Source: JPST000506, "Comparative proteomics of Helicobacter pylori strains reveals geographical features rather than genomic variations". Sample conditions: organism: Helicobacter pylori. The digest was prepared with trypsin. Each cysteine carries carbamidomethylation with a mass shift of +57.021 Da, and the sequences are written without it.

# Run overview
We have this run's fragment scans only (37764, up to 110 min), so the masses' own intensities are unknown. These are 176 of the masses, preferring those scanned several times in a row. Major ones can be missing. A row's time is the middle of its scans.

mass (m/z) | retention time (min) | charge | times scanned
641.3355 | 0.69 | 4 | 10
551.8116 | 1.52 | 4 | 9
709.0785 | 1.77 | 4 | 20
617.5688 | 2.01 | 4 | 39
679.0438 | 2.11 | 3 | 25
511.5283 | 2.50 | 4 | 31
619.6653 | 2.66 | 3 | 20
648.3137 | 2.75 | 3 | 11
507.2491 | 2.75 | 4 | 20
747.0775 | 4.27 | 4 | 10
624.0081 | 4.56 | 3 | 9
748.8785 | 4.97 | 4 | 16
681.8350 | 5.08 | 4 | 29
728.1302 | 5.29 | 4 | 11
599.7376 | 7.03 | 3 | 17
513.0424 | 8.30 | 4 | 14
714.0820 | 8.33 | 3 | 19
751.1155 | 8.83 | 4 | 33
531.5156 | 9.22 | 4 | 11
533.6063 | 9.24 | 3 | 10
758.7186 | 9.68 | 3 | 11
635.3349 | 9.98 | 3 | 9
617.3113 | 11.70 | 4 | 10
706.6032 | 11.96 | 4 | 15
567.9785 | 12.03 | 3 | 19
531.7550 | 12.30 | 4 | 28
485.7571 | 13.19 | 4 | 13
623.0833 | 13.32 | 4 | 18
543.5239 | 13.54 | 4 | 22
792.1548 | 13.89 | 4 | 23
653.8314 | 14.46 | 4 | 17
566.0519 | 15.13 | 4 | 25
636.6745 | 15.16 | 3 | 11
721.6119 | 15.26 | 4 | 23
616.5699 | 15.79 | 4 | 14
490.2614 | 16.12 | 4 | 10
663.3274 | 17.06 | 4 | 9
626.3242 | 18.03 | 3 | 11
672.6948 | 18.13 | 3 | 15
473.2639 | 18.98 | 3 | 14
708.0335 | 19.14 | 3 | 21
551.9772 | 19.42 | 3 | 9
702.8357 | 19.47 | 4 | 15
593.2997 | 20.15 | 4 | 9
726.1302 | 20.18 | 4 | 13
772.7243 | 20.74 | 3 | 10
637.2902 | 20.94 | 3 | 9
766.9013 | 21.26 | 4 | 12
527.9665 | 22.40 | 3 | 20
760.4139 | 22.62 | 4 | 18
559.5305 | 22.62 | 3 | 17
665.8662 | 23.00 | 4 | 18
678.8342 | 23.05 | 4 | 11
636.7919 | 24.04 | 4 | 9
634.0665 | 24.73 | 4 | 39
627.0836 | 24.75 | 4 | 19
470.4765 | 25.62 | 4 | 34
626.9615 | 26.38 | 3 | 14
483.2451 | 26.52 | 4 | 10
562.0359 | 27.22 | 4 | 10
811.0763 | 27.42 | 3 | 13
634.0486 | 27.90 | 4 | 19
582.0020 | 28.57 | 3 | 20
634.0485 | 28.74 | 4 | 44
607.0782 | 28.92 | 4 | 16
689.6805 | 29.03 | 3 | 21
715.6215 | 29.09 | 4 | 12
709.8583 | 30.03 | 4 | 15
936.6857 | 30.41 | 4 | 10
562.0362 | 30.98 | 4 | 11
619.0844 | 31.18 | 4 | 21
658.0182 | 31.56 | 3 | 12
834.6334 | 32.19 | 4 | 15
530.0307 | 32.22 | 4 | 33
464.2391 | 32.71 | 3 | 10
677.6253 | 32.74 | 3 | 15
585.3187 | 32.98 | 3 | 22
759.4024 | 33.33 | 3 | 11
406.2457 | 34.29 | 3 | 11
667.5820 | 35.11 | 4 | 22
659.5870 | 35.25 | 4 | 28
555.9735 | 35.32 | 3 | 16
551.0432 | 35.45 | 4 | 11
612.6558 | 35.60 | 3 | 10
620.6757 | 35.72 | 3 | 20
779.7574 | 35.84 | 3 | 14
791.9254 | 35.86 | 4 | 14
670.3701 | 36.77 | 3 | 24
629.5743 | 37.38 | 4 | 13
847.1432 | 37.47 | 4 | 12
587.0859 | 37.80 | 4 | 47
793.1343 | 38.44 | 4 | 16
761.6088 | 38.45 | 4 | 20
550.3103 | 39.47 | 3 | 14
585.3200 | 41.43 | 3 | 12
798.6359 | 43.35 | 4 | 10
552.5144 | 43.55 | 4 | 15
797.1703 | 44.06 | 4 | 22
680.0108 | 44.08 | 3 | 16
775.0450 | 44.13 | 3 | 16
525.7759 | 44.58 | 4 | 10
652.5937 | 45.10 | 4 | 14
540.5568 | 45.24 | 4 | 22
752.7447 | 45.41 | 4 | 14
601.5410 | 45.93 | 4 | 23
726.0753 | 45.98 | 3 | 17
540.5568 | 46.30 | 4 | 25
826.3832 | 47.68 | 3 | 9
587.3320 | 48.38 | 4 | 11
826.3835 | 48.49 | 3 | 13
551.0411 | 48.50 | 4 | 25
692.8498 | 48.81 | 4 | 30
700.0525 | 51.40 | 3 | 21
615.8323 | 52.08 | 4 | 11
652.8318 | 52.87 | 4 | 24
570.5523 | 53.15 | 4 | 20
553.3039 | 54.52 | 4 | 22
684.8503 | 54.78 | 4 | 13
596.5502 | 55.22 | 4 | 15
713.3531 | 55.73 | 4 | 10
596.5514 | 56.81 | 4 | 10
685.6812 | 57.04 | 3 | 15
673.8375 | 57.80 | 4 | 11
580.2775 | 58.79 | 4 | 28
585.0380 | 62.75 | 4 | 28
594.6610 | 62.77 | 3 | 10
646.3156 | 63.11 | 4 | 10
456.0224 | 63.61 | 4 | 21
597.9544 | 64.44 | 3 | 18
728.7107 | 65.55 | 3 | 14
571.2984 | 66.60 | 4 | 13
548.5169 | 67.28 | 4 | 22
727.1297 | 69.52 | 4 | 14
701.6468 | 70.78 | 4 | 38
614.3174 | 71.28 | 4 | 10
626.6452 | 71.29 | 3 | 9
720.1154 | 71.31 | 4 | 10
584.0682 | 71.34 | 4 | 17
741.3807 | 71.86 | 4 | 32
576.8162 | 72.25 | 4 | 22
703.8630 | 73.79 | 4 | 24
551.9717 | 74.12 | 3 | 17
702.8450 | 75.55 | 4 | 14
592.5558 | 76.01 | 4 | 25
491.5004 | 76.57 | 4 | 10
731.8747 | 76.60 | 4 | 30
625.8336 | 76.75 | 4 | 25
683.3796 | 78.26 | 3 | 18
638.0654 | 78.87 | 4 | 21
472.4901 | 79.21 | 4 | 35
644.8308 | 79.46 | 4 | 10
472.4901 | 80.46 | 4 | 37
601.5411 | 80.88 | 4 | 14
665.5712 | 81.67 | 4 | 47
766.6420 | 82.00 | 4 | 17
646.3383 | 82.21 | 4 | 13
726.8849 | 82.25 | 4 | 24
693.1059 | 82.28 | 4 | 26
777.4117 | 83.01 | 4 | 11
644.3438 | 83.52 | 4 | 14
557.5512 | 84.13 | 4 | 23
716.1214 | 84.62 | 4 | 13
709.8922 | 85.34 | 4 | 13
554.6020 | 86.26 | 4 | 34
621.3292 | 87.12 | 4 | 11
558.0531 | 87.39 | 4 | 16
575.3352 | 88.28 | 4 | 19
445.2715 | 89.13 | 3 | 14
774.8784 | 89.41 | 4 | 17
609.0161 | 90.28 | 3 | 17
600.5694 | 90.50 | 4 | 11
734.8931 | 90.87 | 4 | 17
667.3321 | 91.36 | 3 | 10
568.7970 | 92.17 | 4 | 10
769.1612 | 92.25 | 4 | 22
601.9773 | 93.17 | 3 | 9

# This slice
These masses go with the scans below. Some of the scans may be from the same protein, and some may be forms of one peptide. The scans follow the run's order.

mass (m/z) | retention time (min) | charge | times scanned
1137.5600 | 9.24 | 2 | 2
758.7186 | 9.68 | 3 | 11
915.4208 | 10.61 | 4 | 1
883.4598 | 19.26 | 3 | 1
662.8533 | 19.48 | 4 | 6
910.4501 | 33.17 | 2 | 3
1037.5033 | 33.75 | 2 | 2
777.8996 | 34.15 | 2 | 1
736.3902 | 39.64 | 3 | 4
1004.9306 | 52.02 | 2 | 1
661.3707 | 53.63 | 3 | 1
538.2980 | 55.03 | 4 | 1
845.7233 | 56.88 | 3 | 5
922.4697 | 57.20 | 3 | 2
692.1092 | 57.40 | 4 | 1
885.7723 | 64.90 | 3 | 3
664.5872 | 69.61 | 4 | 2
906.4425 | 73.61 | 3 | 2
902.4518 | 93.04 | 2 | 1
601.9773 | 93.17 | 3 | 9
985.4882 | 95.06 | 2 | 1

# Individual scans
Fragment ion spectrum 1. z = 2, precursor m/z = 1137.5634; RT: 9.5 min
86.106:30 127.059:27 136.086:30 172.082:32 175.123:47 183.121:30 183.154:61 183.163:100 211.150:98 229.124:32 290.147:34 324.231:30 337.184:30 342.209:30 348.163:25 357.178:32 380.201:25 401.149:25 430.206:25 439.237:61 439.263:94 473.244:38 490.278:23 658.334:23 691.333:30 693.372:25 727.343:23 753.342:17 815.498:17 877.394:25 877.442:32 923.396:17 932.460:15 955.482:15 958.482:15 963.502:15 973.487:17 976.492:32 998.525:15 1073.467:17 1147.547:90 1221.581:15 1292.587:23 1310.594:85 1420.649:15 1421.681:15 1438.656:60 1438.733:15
Match: GNIPILDIQYGNVWSNISDR
Certainty: fairly high
From: S-adenosyl-l-methionine hydroxide adenosyltransferase family protein (HG562_03390, A0AAE7P6L8)
Peak annotations: y2 290.147, y6 691.333, y8 976.492, y10 1147.547, y11 1310.594, y12 1438.656, y4-NH3 473.244, y8-H2O 958.482, y11-H2O 1292.587, y12-H2O 1420.649, DIQ internal 357.178

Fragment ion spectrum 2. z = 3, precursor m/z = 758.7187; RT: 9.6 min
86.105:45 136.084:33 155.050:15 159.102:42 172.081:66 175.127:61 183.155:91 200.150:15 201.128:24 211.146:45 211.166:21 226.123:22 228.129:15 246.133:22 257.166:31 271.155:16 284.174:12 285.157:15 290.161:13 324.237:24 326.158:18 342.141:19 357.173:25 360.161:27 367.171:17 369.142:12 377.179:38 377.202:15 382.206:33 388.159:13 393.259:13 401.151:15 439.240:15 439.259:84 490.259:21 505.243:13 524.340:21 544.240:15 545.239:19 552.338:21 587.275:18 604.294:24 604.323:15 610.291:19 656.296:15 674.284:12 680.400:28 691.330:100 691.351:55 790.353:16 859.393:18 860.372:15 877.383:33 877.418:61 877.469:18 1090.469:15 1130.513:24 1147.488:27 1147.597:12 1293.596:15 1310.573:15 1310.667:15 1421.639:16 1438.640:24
Match: GNIPILDIQYGNVWSNISDR
Certainty: fairly high
From: S-adenosyl-l-methionine hydroxide adenosyltransferase family protein (HG562_03390, A0AAE7P6L8)
Peak annotations: y3 377.179, y4 490.259, y5 604.294, y6 691.330, y7 877.418, y12 1438.640, b3 285.157, b4 382.206, y5-NH3 587.275, y7-H2O 859.393, y7-NH3 860.372, y10-NH3 1130.513, y11-NH3 1293.596, y12-NH3 1421.639, DIQ internal 357.173, WSN internal 388.159, PILDI internal 552.338

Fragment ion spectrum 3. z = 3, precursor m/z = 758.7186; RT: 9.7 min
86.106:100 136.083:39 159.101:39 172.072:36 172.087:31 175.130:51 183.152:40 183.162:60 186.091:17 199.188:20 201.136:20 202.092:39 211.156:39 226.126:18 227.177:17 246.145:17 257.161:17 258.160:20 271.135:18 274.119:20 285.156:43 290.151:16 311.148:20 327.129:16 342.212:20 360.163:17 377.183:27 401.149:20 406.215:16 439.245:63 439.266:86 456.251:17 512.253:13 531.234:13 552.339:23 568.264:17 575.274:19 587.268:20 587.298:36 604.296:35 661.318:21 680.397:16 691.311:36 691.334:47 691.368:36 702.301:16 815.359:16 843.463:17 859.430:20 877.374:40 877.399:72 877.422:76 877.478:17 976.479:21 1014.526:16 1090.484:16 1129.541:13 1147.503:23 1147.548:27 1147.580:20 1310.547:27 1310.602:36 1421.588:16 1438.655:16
Same precursor as scan 2 and at about the same time. The peaks in common include scan 2's b3, y3, y5, y6, y7 and y12.
Match: GNIPILDIQYGNVWSNISDR
Certainty: high
From: S-adenosyl-l-methionine hydroxide adenosyltransferase family protein (HG562_03390, A0AAE7P6L8)
Peak annotations: y2 290.151, y3 377.183, y5 604.296, y6 691.334, y7 877.422, y8 976.479, y10 1147.548, y11 1310.602, y12 1438.655, b2 172.072, b3 285.156, y5-NH3 587.268, y10-H2O 1129.541, a3 257.161, PILDI internal 552.339, PILDIQ internal 680.397

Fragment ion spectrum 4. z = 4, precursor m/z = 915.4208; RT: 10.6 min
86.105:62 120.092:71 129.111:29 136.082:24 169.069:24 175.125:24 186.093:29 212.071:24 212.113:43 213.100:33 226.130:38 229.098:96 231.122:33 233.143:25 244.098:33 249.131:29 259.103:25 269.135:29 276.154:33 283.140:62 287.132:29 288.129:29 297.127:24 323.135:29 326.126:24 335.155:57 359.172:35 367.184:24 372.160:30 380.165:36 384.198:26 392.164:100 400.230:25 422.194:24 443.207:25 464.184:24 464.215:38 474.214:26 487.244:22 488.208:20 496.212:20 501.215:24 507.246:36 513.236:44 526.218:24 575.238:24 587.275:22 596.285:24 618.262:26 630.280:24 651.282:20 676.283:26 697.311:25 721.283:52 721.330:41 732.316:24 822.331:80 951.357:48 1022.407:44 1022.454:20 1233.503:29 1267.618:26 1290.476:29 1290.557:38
Match: NNYILMVEGGIPQGTEYFLTQGPNAETGAEECR
Certainty: fairly high
From: Hydrogenase 1 small subunit (F7218_07485, A0A7K1P224)
Peak annotations: y2 335.155, y3 464.184, y4++ 297.127, y6 721.283, y7 822.331, y9 1022.407, y11 1233.503, y12 1290.557, b2 229.098, b3 392.164, b4-NH3 488.208, PQG internal 283.140

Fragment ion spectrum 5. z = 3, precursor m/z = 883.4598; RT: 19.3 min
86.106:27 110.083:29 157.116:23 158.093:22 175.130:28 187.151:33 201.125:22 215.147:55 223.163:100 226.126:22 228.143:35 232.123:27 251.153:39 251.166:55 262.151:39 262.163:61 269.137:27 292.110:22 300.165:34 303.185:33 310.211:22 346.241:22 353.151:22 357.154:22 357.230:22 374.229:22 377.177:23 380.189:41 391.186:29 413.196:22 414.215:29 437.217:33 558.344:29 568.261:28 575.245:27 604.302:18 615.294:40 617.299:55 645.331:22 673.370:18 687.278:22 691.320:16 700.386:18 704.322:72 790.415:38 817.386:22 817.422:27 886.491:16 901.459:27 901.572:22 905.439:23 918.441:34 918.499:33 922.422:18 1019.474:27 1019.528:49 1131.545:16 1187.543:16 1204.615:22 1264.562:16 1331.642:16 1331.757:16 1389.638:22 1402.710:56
Match: TLIDVGLGYITLGQNATTLSGGEAQR
Certainty: low
From: UvrABC system protein A (uvrA, Q9ZLD6), if the peptide is right
Peak annotations: y2 303.185, y6 617.299, y7 704.322, y8 817.422, y10 1019.528, y12 1204.615, y1-NH3 158.093, y9-NH3 901.459, y12-NH3 1187.543, b3-H2O 310.211

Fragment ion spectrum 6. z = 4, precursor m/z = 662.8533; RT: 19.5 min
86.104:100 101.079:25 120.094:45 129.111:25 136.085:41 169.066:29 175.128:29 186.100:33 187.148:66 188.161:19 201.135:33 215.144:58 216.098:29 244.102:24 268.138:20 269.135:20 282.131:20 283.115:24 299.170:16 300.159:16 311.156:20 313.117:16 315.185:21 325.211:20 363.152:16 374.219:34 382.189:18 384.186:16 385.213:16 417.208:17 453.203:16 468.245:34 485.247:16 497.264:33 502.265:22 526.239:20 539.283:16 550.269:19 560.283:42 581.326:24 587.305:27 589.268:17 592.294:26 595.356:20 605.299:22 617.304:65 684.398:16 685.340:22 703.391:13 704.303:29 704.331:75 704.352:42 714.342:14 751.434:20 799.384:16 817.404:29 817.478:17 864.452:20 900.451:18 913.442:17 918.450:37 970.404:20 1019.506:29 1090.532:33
Match: TLIDVGLGYITLGQNATTLSGGEAQR
Certainty: fairly high
From: UvrABC system protein A (uvrA, Q9ZLD6)
Peak annotations: y3 374.219, y5 560.283, y6 617.304, y7 704.331, y8 817.404, y9 918.450, y10 1019.506, y11 1090.532, y4-H2O 485.247, y9-H2O 900.451, b6-H2O 581.326, b8-H2O 751.434, LGQ internal 299.170, imm(R) 129.111

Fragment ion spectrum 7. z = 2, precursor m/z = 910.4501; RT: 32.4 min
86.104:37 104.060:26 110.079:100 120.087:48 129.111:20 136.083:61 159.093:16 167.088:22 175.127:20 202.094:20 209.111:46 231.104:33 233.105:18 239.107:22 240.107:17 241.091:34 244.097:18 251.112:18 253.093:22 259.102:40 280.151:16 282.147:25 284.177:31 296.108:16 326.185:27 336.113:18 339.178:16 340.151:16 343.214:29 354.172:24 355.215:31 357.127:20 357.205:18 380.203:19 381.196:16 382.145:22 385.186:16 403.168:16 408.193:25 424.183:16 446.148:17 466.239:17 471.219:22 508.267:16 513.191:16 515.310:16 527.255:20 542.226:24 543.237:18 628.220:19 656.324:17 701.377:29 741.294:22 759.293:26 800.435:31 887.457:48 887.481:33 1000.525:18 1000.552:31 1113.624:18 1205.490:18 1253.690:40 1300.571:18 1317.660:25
Match: EELMGM[Oxidation]LLSVWTAPAR
Certainty: fairly high
Could also be: EELM[Oxidation]GMLLSVWTAPAR - very low
From: Large ribosomal subunit protein uL10 (rplJ, P56036)
Peak annotations for the first candidate: y3 343.214, y6 701.377, y7 800.435, y8 887.481, y9 1000.552, y10 1113.624, y3-NH3 326.185, b3-H2O 354.172, b5-H2O 542.226, imm(W) 159.093

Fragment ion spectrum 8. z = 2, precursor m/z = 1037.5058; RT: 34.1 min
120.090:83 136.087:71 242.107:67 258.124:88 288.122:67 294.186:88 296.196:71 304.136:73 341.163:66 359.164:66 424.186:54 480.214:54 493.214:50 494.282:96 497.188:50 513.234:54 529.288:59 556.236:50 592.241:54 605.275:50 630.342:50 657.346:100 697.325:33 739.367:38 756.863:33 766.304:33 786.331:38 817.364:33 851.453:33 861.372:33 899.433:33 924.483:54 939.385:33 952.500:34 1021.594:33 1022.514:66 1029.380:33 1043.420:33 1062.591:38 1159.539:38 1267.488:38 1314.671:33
Match: no reliable match

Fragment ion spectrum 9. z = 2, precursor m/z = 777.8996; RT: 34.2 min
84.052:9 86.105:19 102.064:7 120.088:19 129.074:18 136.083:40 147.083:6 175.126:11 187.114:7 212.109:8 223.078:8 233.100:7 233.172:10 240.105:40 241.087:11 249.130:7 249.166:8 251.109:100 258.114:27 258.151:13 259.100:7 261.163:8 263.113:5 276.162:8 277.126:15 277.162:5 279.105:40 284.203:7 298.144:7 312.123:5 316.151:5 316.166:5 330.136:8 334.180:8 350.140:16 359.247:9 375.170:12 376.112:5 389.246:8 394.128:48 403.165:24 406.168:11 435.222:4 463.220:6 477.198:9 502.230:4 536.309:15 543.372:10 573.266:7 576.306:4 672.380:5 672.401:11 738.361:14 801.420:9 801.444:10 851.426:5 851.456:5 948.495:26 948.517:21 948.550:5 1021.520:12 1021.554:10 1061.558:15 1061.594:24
Match: EQYLGLLSDFLEK
Certainty: fairly high
From: 3'-5' exonuclease (AA973_03205, A0A1A9HBB8)
Peak annotations: y3 389.246, y4 536.309, y6 738.361, y7 851.456, y9 1021.554, b3-H2O 403.165, b5-H2O 573.266
Likely interfering peptide: DYDVLFEEAIALR/2 at m/z 777.39, with b3 394.128, y6 672.401, y7 801.444, y8 948.517, y9 1061.594

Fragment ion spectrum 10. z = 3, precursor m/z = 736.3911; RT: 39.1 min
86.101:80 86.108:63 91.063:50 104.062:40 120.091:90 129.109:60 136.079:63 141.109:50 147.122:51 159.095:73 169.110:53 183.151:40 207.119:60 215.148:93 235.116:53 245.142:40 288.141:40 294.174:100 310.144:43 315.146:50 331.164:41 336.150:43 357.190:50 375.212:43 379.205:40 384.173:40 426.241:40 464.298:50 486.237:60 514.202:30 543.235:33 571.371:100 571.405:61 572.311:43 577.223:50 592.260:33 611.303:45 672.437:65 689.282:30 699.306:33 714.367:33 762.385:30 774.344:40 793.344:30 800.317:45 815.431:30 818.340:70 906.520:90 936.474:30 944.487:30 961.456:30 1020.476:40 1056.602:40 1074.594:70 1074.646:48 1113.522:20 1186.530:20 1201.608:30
Match: WAGMMSATLALPASFTPLTLK
Certainty: very low
Could also be: WAGMMSTALALPASFTPLTLK - very low
From: Hydrogenase 1 small subunit (F7218_07485, A0A7K1P224), if the peptide is right
Peak annotations for the first candidate: y5 571.371, y6 672.437, y8 906.520, b3 315.146, b5 577.223, b10 1020.476, y10-H2O 1056.602, b8-H2O 818.340

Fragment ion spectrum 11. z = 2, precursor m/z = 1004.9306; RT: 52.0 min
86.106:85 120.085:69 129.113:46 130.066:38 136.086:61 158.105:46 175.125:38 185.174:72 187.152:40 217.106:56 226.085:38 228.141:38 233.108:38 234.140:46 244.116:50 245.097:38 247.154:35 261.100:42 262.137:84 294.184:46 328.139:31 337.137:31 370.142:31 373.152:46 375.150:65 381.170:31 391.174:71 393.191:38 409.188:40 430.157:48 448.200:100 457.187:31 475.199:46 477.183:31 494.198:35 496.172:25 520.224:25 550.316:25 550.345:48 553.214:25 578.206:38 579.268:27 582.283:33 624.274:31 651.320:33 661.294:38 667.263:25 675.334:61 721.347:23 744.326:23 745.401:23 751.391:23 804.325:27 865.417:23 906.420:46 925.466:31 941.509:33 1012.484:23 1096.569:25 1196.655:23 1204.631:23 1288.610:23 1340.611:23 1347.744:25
Match: MENFFNQFFENIGEDK
Certainty: fairly high
From: GTP cyclohydrolase 1 (folE, A0AB37UZM5)
Peak annotations: y2 262.137, y4 448.200, y6 675.334, y11 1340.611

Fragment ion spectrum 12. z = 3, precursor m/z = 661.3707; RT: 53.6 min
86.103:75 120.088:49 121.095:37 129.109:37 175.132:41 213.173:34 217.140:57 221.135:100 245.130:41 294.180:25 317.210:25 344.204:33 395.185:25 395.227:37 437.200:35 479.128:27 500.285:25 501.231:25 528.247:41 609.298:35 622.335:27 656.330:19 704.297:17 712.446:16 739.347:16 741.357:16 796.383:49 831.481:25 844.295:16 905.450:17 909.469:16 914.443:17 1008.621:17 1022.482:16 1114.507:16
Match: TFIVGLVPFVIGNETTFK
Certainty: low
From: HyaD/HybD family hydrogenase maturation endopeptidase (hybD, A0A438PWJ7), if the peptide is right
Peak annotations: y2 294.180, y3 395.227, y7 796.383, y8 909.469, b5-H2O 500.285, b7-H2O 712.446

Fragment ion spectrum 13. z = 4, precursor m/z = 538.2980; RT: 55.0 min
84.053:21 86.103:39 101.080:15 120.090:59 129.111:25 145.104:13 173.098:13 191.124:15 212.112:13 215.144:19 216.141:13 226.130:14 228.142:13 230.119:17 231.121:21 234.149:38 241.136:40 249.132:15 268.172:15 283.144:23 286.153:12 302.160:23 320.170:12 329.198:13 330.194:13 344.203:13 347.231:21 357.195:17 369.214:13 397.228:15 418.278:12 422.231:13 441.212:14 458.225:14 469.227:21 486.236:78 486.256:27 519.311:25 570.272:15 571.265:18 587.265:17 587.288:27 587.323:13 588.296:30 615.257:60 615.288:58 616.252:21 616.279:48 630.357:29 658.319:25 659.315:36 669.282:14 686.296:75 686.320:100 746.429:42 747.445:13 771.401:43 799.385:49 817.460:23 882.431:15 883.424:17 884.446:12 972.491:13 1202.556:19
Match: REAEEAISAFTLAIETALSK
Certainty: fairly high
From: DNA-binding protein HU (B0X41_02580, A0AB36KCY4)
Peak annotations: y2 234.149, y3 347.231, y5 519.311, b2 286.153, b3 357.195, b4 486.236, b5 615.288, b6 686.320, b7 799.385, y6-H2O 630.357, b6-NH3 669.282, a3 329.198, a6 658.319, a7 771.401

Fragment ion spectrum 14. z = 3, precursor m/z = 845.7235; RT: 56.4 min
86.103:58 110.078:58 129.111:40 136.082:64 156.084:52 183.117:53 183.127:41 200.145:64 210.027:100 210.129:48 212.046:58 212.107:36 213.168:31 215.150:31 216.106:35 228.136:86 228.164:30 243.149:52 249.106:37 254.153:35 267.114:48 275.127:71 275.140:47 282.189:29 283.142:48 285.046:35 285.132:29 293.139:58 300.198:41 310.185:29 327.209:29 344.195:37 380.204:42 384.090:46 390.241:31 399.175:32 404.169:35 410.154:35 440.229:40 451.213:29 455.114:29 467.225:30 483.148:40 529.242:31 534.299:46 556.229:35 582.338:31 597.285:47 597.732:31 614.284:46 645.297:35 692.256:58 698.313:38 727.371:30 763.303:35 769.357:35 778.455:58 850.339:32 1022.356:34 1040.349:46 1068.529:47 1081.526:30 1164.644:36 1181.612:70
Match: no confident match

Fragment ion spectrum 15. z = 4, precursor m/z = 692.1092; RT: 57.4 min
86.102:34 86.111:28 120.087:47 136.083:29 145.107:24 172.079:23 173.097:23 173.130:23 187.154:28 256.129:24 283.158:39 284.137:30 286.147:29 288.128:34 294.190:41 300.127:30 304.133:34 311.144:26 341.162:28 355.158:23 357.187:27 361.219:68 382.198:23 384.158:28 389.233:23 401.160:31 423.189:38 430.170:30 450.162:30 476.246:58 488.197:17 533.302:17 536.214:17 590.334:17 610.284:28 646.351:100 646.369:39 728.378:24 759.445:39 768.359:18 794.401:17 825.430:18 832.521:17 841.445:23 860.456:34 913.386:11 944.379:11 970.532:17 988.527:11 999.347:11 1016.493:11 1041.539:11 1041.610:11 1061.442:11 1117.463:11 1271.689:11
Match: NGQYFVSPDNGTLTLVAQTLGIDSVR
Certainty: low
From: S-adenosyl-l-methionine hydroxide adenosyltransferase family protein (HG562_03390, A0AAE7P6L8), if the peptide is right
Peak annotations: y3 361.219, y4 476.246, y6 646.351, y7 759.445, y9 988.527, b3 300.127, y9-H2O 970.532

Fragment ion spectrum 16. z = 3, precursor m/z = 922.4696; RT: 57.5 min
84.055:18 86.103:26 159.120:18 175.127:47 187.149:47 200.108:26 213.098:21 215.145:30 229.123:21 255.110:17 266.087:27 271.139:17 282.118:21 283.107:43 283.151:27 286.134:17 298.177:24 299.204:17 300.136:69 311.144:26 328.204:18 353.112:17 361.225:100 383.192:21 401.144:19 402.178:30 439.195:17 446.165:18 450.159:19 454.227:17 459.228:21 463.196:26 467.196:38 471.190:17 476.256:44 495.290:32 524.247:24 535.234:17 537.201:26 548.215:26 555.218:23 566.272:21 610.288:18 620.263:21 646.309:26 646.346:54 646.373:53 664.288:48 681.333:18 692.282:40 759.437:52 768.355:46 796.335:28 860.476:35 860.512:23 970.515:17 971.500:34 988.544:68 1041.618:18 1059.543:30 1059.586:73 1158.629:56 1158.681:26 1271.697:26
Match: NGQYFVSPDNGTLTLVAQTLGIDSVR
Certainty: fairly high
From: S-adenosyl-l-methionine hydroxide adenosyltransferase family protein (HG562_03390, A0AAE7P6L8)
Peak annotations: y3 361.225, y4 476.256, y6 646.346, y7 759.437, y8 860.476, y9 988.544, y10 1059.586, y11 1158.629, b3 300.136, b4 463.196, y4-NH3 459.228, y9-H2O 970.515, y9-NH3 971.500, b3-H2O 282.118, b3-NH3 283.107, b4-NH3 446.165

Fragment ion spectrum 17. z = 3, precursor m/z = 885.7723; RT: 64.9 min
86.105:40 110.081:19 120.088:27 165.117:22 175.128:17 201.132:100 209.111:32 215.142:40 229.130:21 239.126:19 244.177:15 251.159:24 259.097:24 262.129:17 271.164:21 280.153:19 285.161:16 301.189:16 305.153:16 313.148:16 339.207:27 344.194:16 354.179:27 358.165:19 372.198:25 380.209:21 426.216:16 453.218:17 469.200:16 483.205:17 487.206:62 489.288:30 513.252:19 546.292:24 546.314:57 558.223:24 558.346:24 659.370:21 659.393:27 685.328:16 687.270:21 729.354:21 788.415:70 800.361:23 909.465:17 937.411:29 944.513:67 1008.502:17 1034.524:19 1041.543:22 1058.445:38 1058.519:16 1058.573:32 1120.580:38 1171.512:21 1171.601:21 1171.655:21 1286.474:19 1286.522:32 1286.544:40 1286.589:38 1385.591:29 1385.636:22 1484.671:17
Match: DIEEIEAHAYDVVLNGVELGGGSIR
Certainty: medium
Could also be: DLEEIEAHAYDVVLNGVELGGGSIR - very low
From: Aspartate--tRNA(Asp/Asn) ligase (aspS, A0A377RNK3)
Peak annotations for the first candidate: y6 546.292, y7 659.393, y8 788.415, y10 944.513, y11 1058.573, y12 1171.655, b3 358.165, b4 487.206, b7 800.361, b8 937.411, b10 1171.512, b11 1286.544, b12 1385.636, b13 1484.671, y11-NH3 1041.543, b4-H2O 469.200

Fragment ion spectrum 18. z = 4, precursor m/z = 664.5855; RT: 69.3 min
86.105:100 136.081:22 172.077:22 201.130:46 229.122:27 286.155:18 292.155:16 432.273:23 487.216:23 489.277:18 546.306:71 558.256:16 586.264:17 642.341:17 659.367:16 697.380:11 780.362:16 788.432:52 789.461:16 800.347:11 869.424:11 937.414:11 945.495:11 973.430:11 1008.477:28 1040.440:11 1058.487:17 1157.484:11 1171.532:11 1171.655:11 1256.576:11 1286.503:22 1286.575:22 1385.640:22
Match: DIEEIEAHAYDVVLNGVELGGGSIR
Certainty: low
Could also be: DLEEIEAHAYDVVLNGVELGGGSIR - very low
From: Aspartate--tRNA(Asp/Asn) ligase (aspS, A0A377RNK3)
Peak annotations for the first candidate: y5 489.277, y6 546.306, y8 788.432, y12 1171.655, b2 229.122, b4 487.216, b8 937.414, b9 1008.477, b10 1171.532, b10++ 586.264, b11 1286.575, b12 1385.640

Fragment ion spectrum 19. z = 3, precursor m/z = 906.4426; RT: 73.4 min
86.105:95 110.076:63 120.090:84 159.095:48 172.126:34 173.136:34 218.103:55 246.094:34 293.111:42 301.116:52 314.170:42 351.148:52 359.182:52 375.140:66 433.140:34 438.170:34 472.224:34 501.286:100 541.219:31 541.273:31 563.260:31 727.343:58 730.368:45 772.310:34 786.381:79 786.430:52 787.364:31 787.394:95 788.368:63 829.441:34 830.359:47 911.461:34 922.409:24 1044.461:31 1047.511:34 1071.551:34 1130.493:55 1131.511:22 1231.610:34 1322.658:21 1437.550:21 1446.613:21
Match: none found

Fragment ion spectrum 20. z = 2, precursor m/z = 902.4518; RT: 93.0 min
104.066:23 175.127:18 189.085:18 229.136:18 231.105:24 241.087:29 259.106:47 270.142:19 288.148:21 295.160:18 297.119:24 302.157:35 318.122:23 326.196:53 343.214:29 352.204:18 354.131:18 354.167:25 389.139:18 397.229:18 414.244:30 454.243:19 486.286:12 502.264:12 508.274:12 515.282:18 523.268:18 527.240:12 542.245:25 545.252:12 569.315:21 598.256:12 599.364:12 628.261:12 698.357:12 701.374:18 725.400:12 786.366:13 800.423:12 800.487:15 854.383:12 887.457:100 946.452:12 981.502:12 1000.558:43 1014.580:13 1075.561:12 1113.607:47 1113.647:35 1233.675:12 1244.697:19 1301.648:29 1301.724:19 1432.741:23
Compared with scan 7, this peptide measures about 16.00 Da lighter. The peaks in common include scan 7's y3, y6, y9 and y10.
Match: EELMGMLLSVWTAPAR
Certainty: high
From: Large ribosomal subunit protein uL10 (rplJ, P56036)
Peak annotations: y3 343.214, y4 414.244, y6 701.374, y8 887.457, y9 1000.558, y10 1113.647, y11 1244.697, y12 1301.724, y13 1432.741, b3-H2O 354.167, b7-H2O 786.366

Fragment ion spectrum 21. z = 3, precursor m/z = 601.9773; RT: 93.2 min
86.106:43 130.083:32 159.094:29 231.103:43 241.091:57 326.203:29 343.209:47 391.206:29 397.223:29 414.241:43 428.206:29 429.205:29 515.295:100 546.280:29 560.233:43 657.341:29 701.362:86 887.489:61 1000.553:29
Same neutral mass as scan 20, at another charge and at about the same time. The peaks in common include that scan's y3, y4, y6 and y9.
Match: EELMGMLLSVWTAPAR
Certainty: fairly high
From: Large ribosomal subunit protein uL10 (rplJ, P56036)
Peak annotations: y3 343.209, y4 414.241, y5 515.295, y6 701.362, y8 887.489, y9 1000.553, b5 560.233, y4-NH3 397.223, imm(W) 159.094

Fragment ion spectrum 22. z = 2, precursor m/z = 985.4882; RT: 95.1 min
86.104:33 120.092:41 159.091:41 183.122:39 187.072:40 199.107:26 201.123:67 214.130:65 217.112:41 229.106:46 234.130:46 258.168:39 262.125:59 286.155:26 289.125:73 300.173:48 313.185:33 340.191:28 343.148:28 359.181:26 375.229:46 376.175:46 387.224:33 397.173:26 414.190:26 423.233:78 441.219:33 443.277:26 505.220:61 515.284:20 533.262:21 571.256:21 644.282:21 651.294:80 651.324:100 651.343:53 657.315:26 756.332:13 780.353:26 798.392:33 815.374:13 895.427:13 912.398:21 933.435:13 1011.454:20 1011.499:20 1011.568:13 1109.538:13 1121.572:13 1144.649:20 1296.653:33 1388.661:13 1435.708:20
Match: DALNFLWVVNFPMFEK
Certainty: fairly high
From: Aspartate--tRNA(Asp/Asn) ligase (aspS, A0A377RNK3)
Peak annotations: y3 423.233, y5 651.324, y6 798.392, y8 1011.499, y10 1296.653, b2 187.072, b4-NH3 397.173, b6-NH3 657.315, imm(W) 159.091

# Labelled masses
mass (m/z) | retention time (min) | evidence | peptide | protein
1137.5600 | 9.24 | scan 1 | GNIPILDIQYGNVWSNISDR | S-adenosyl-l-methionine hydroxide adenosyltransferase family protein (A0AAE7P6L8)
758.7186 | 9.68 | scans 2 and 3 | GNIPILDIQYGNVWSNISDR | S-adenosyl-l-methionine hydroxide adenosyltransferase family protein (A0AAE7P6L8)
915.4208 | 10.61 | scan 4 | NNYILMVEGGIPQGTEYFLTQGPNAETGAEECR | Hydrogenase 1 small subunit (A0A7K1P224)
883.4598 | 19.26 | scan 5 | TLIDVGLGYITLGQNATTLSGGEAQR (uncertain) | uvrA, if the peptide is right
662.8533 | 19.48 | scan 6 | TLIDVGLGYITLGQNATTLSGGEAQR | uvrA
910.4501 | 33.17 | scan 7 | EELMGM[Oxidation]LLSVWTAPAR (site uncertain) | rplJ
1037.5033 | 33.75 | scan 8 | unlabelled | -
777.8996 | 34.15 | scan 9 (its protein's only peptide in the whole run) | EQYLGLLSDFLEK | 3'-5' exonuclease (A0A1A9HBB8) (rests on one peptide)
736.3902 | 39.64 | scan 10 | WAGMMSATLALPASFTPLTLK (only a guess) | Hydrogenase 1 small subunit (A0A7K1P224), if the peptide is right
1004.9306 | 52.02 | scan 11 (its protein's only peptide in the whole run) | MENFFNQFFENIGEDK | folE (rests on one peptide)
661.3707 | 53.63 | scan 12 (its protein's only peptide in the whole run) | TFIVGLVPFVIGNETTFK (uncertain) | hybD, if the peptide is right (rests on one peptide)
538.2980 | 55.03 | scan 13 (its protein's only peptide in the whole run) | REAEEAISAFTLAIETALSK | DNA-binding protein HU (A0AB36KCY4) (rests on one peptide)
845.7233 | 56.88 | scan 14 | unlabelled | -
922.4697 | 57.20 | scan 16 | NGQYFVSPDNGTLTLVAQTLGIDSVR | S-adenosyl-l-methionine hydroxide adenosyltransferase family protein (A0AAE7P6L8)
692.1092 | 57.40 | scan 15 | NGQYFVSPDNGTLTLVAQTLGIDSVR (uncertain) | S-adenosyl-l-methionine hydroxide adenosyltransferase family protein (A0AAE7P6L8), if the peptide is right
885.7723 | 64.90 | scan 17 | DIEEIEAHAYDVVLNGVELGGGSIR (I or L uncertain) | aspS
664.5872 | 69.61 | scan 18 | DIEEIEAHAYDVVLNGVELGGGSIR (I or L uncertain) | aspS
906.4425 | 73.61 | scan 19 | unlabelled | -
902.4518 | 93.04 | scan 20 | EELMGMLLSVWTAPAR | rplJ
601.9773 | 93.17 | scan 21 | EELMGMLLSVWTAPAR | rplJ
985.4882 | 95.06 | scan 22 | DALNFLWVVNFPMFEK | aspS

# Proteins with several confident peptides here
- Scans 1, 2, 3 and 16: 2 peptides of S-adenosyl-l-methionine hydroxide adenosyltransferase family protein (HG562_03390, A0AAE7P6L8). These scans cover residues 107-132 and 198-217 of its 300 residues. Scan 15 may belong here too.
- Scans 17, 18 and 22: 2 peptides of Aspartate--tRNA(Asp/Asn) ligase (aspS, A0A377RNK3). These scans cover residues 420-435 and 457-481 of its 579 residues.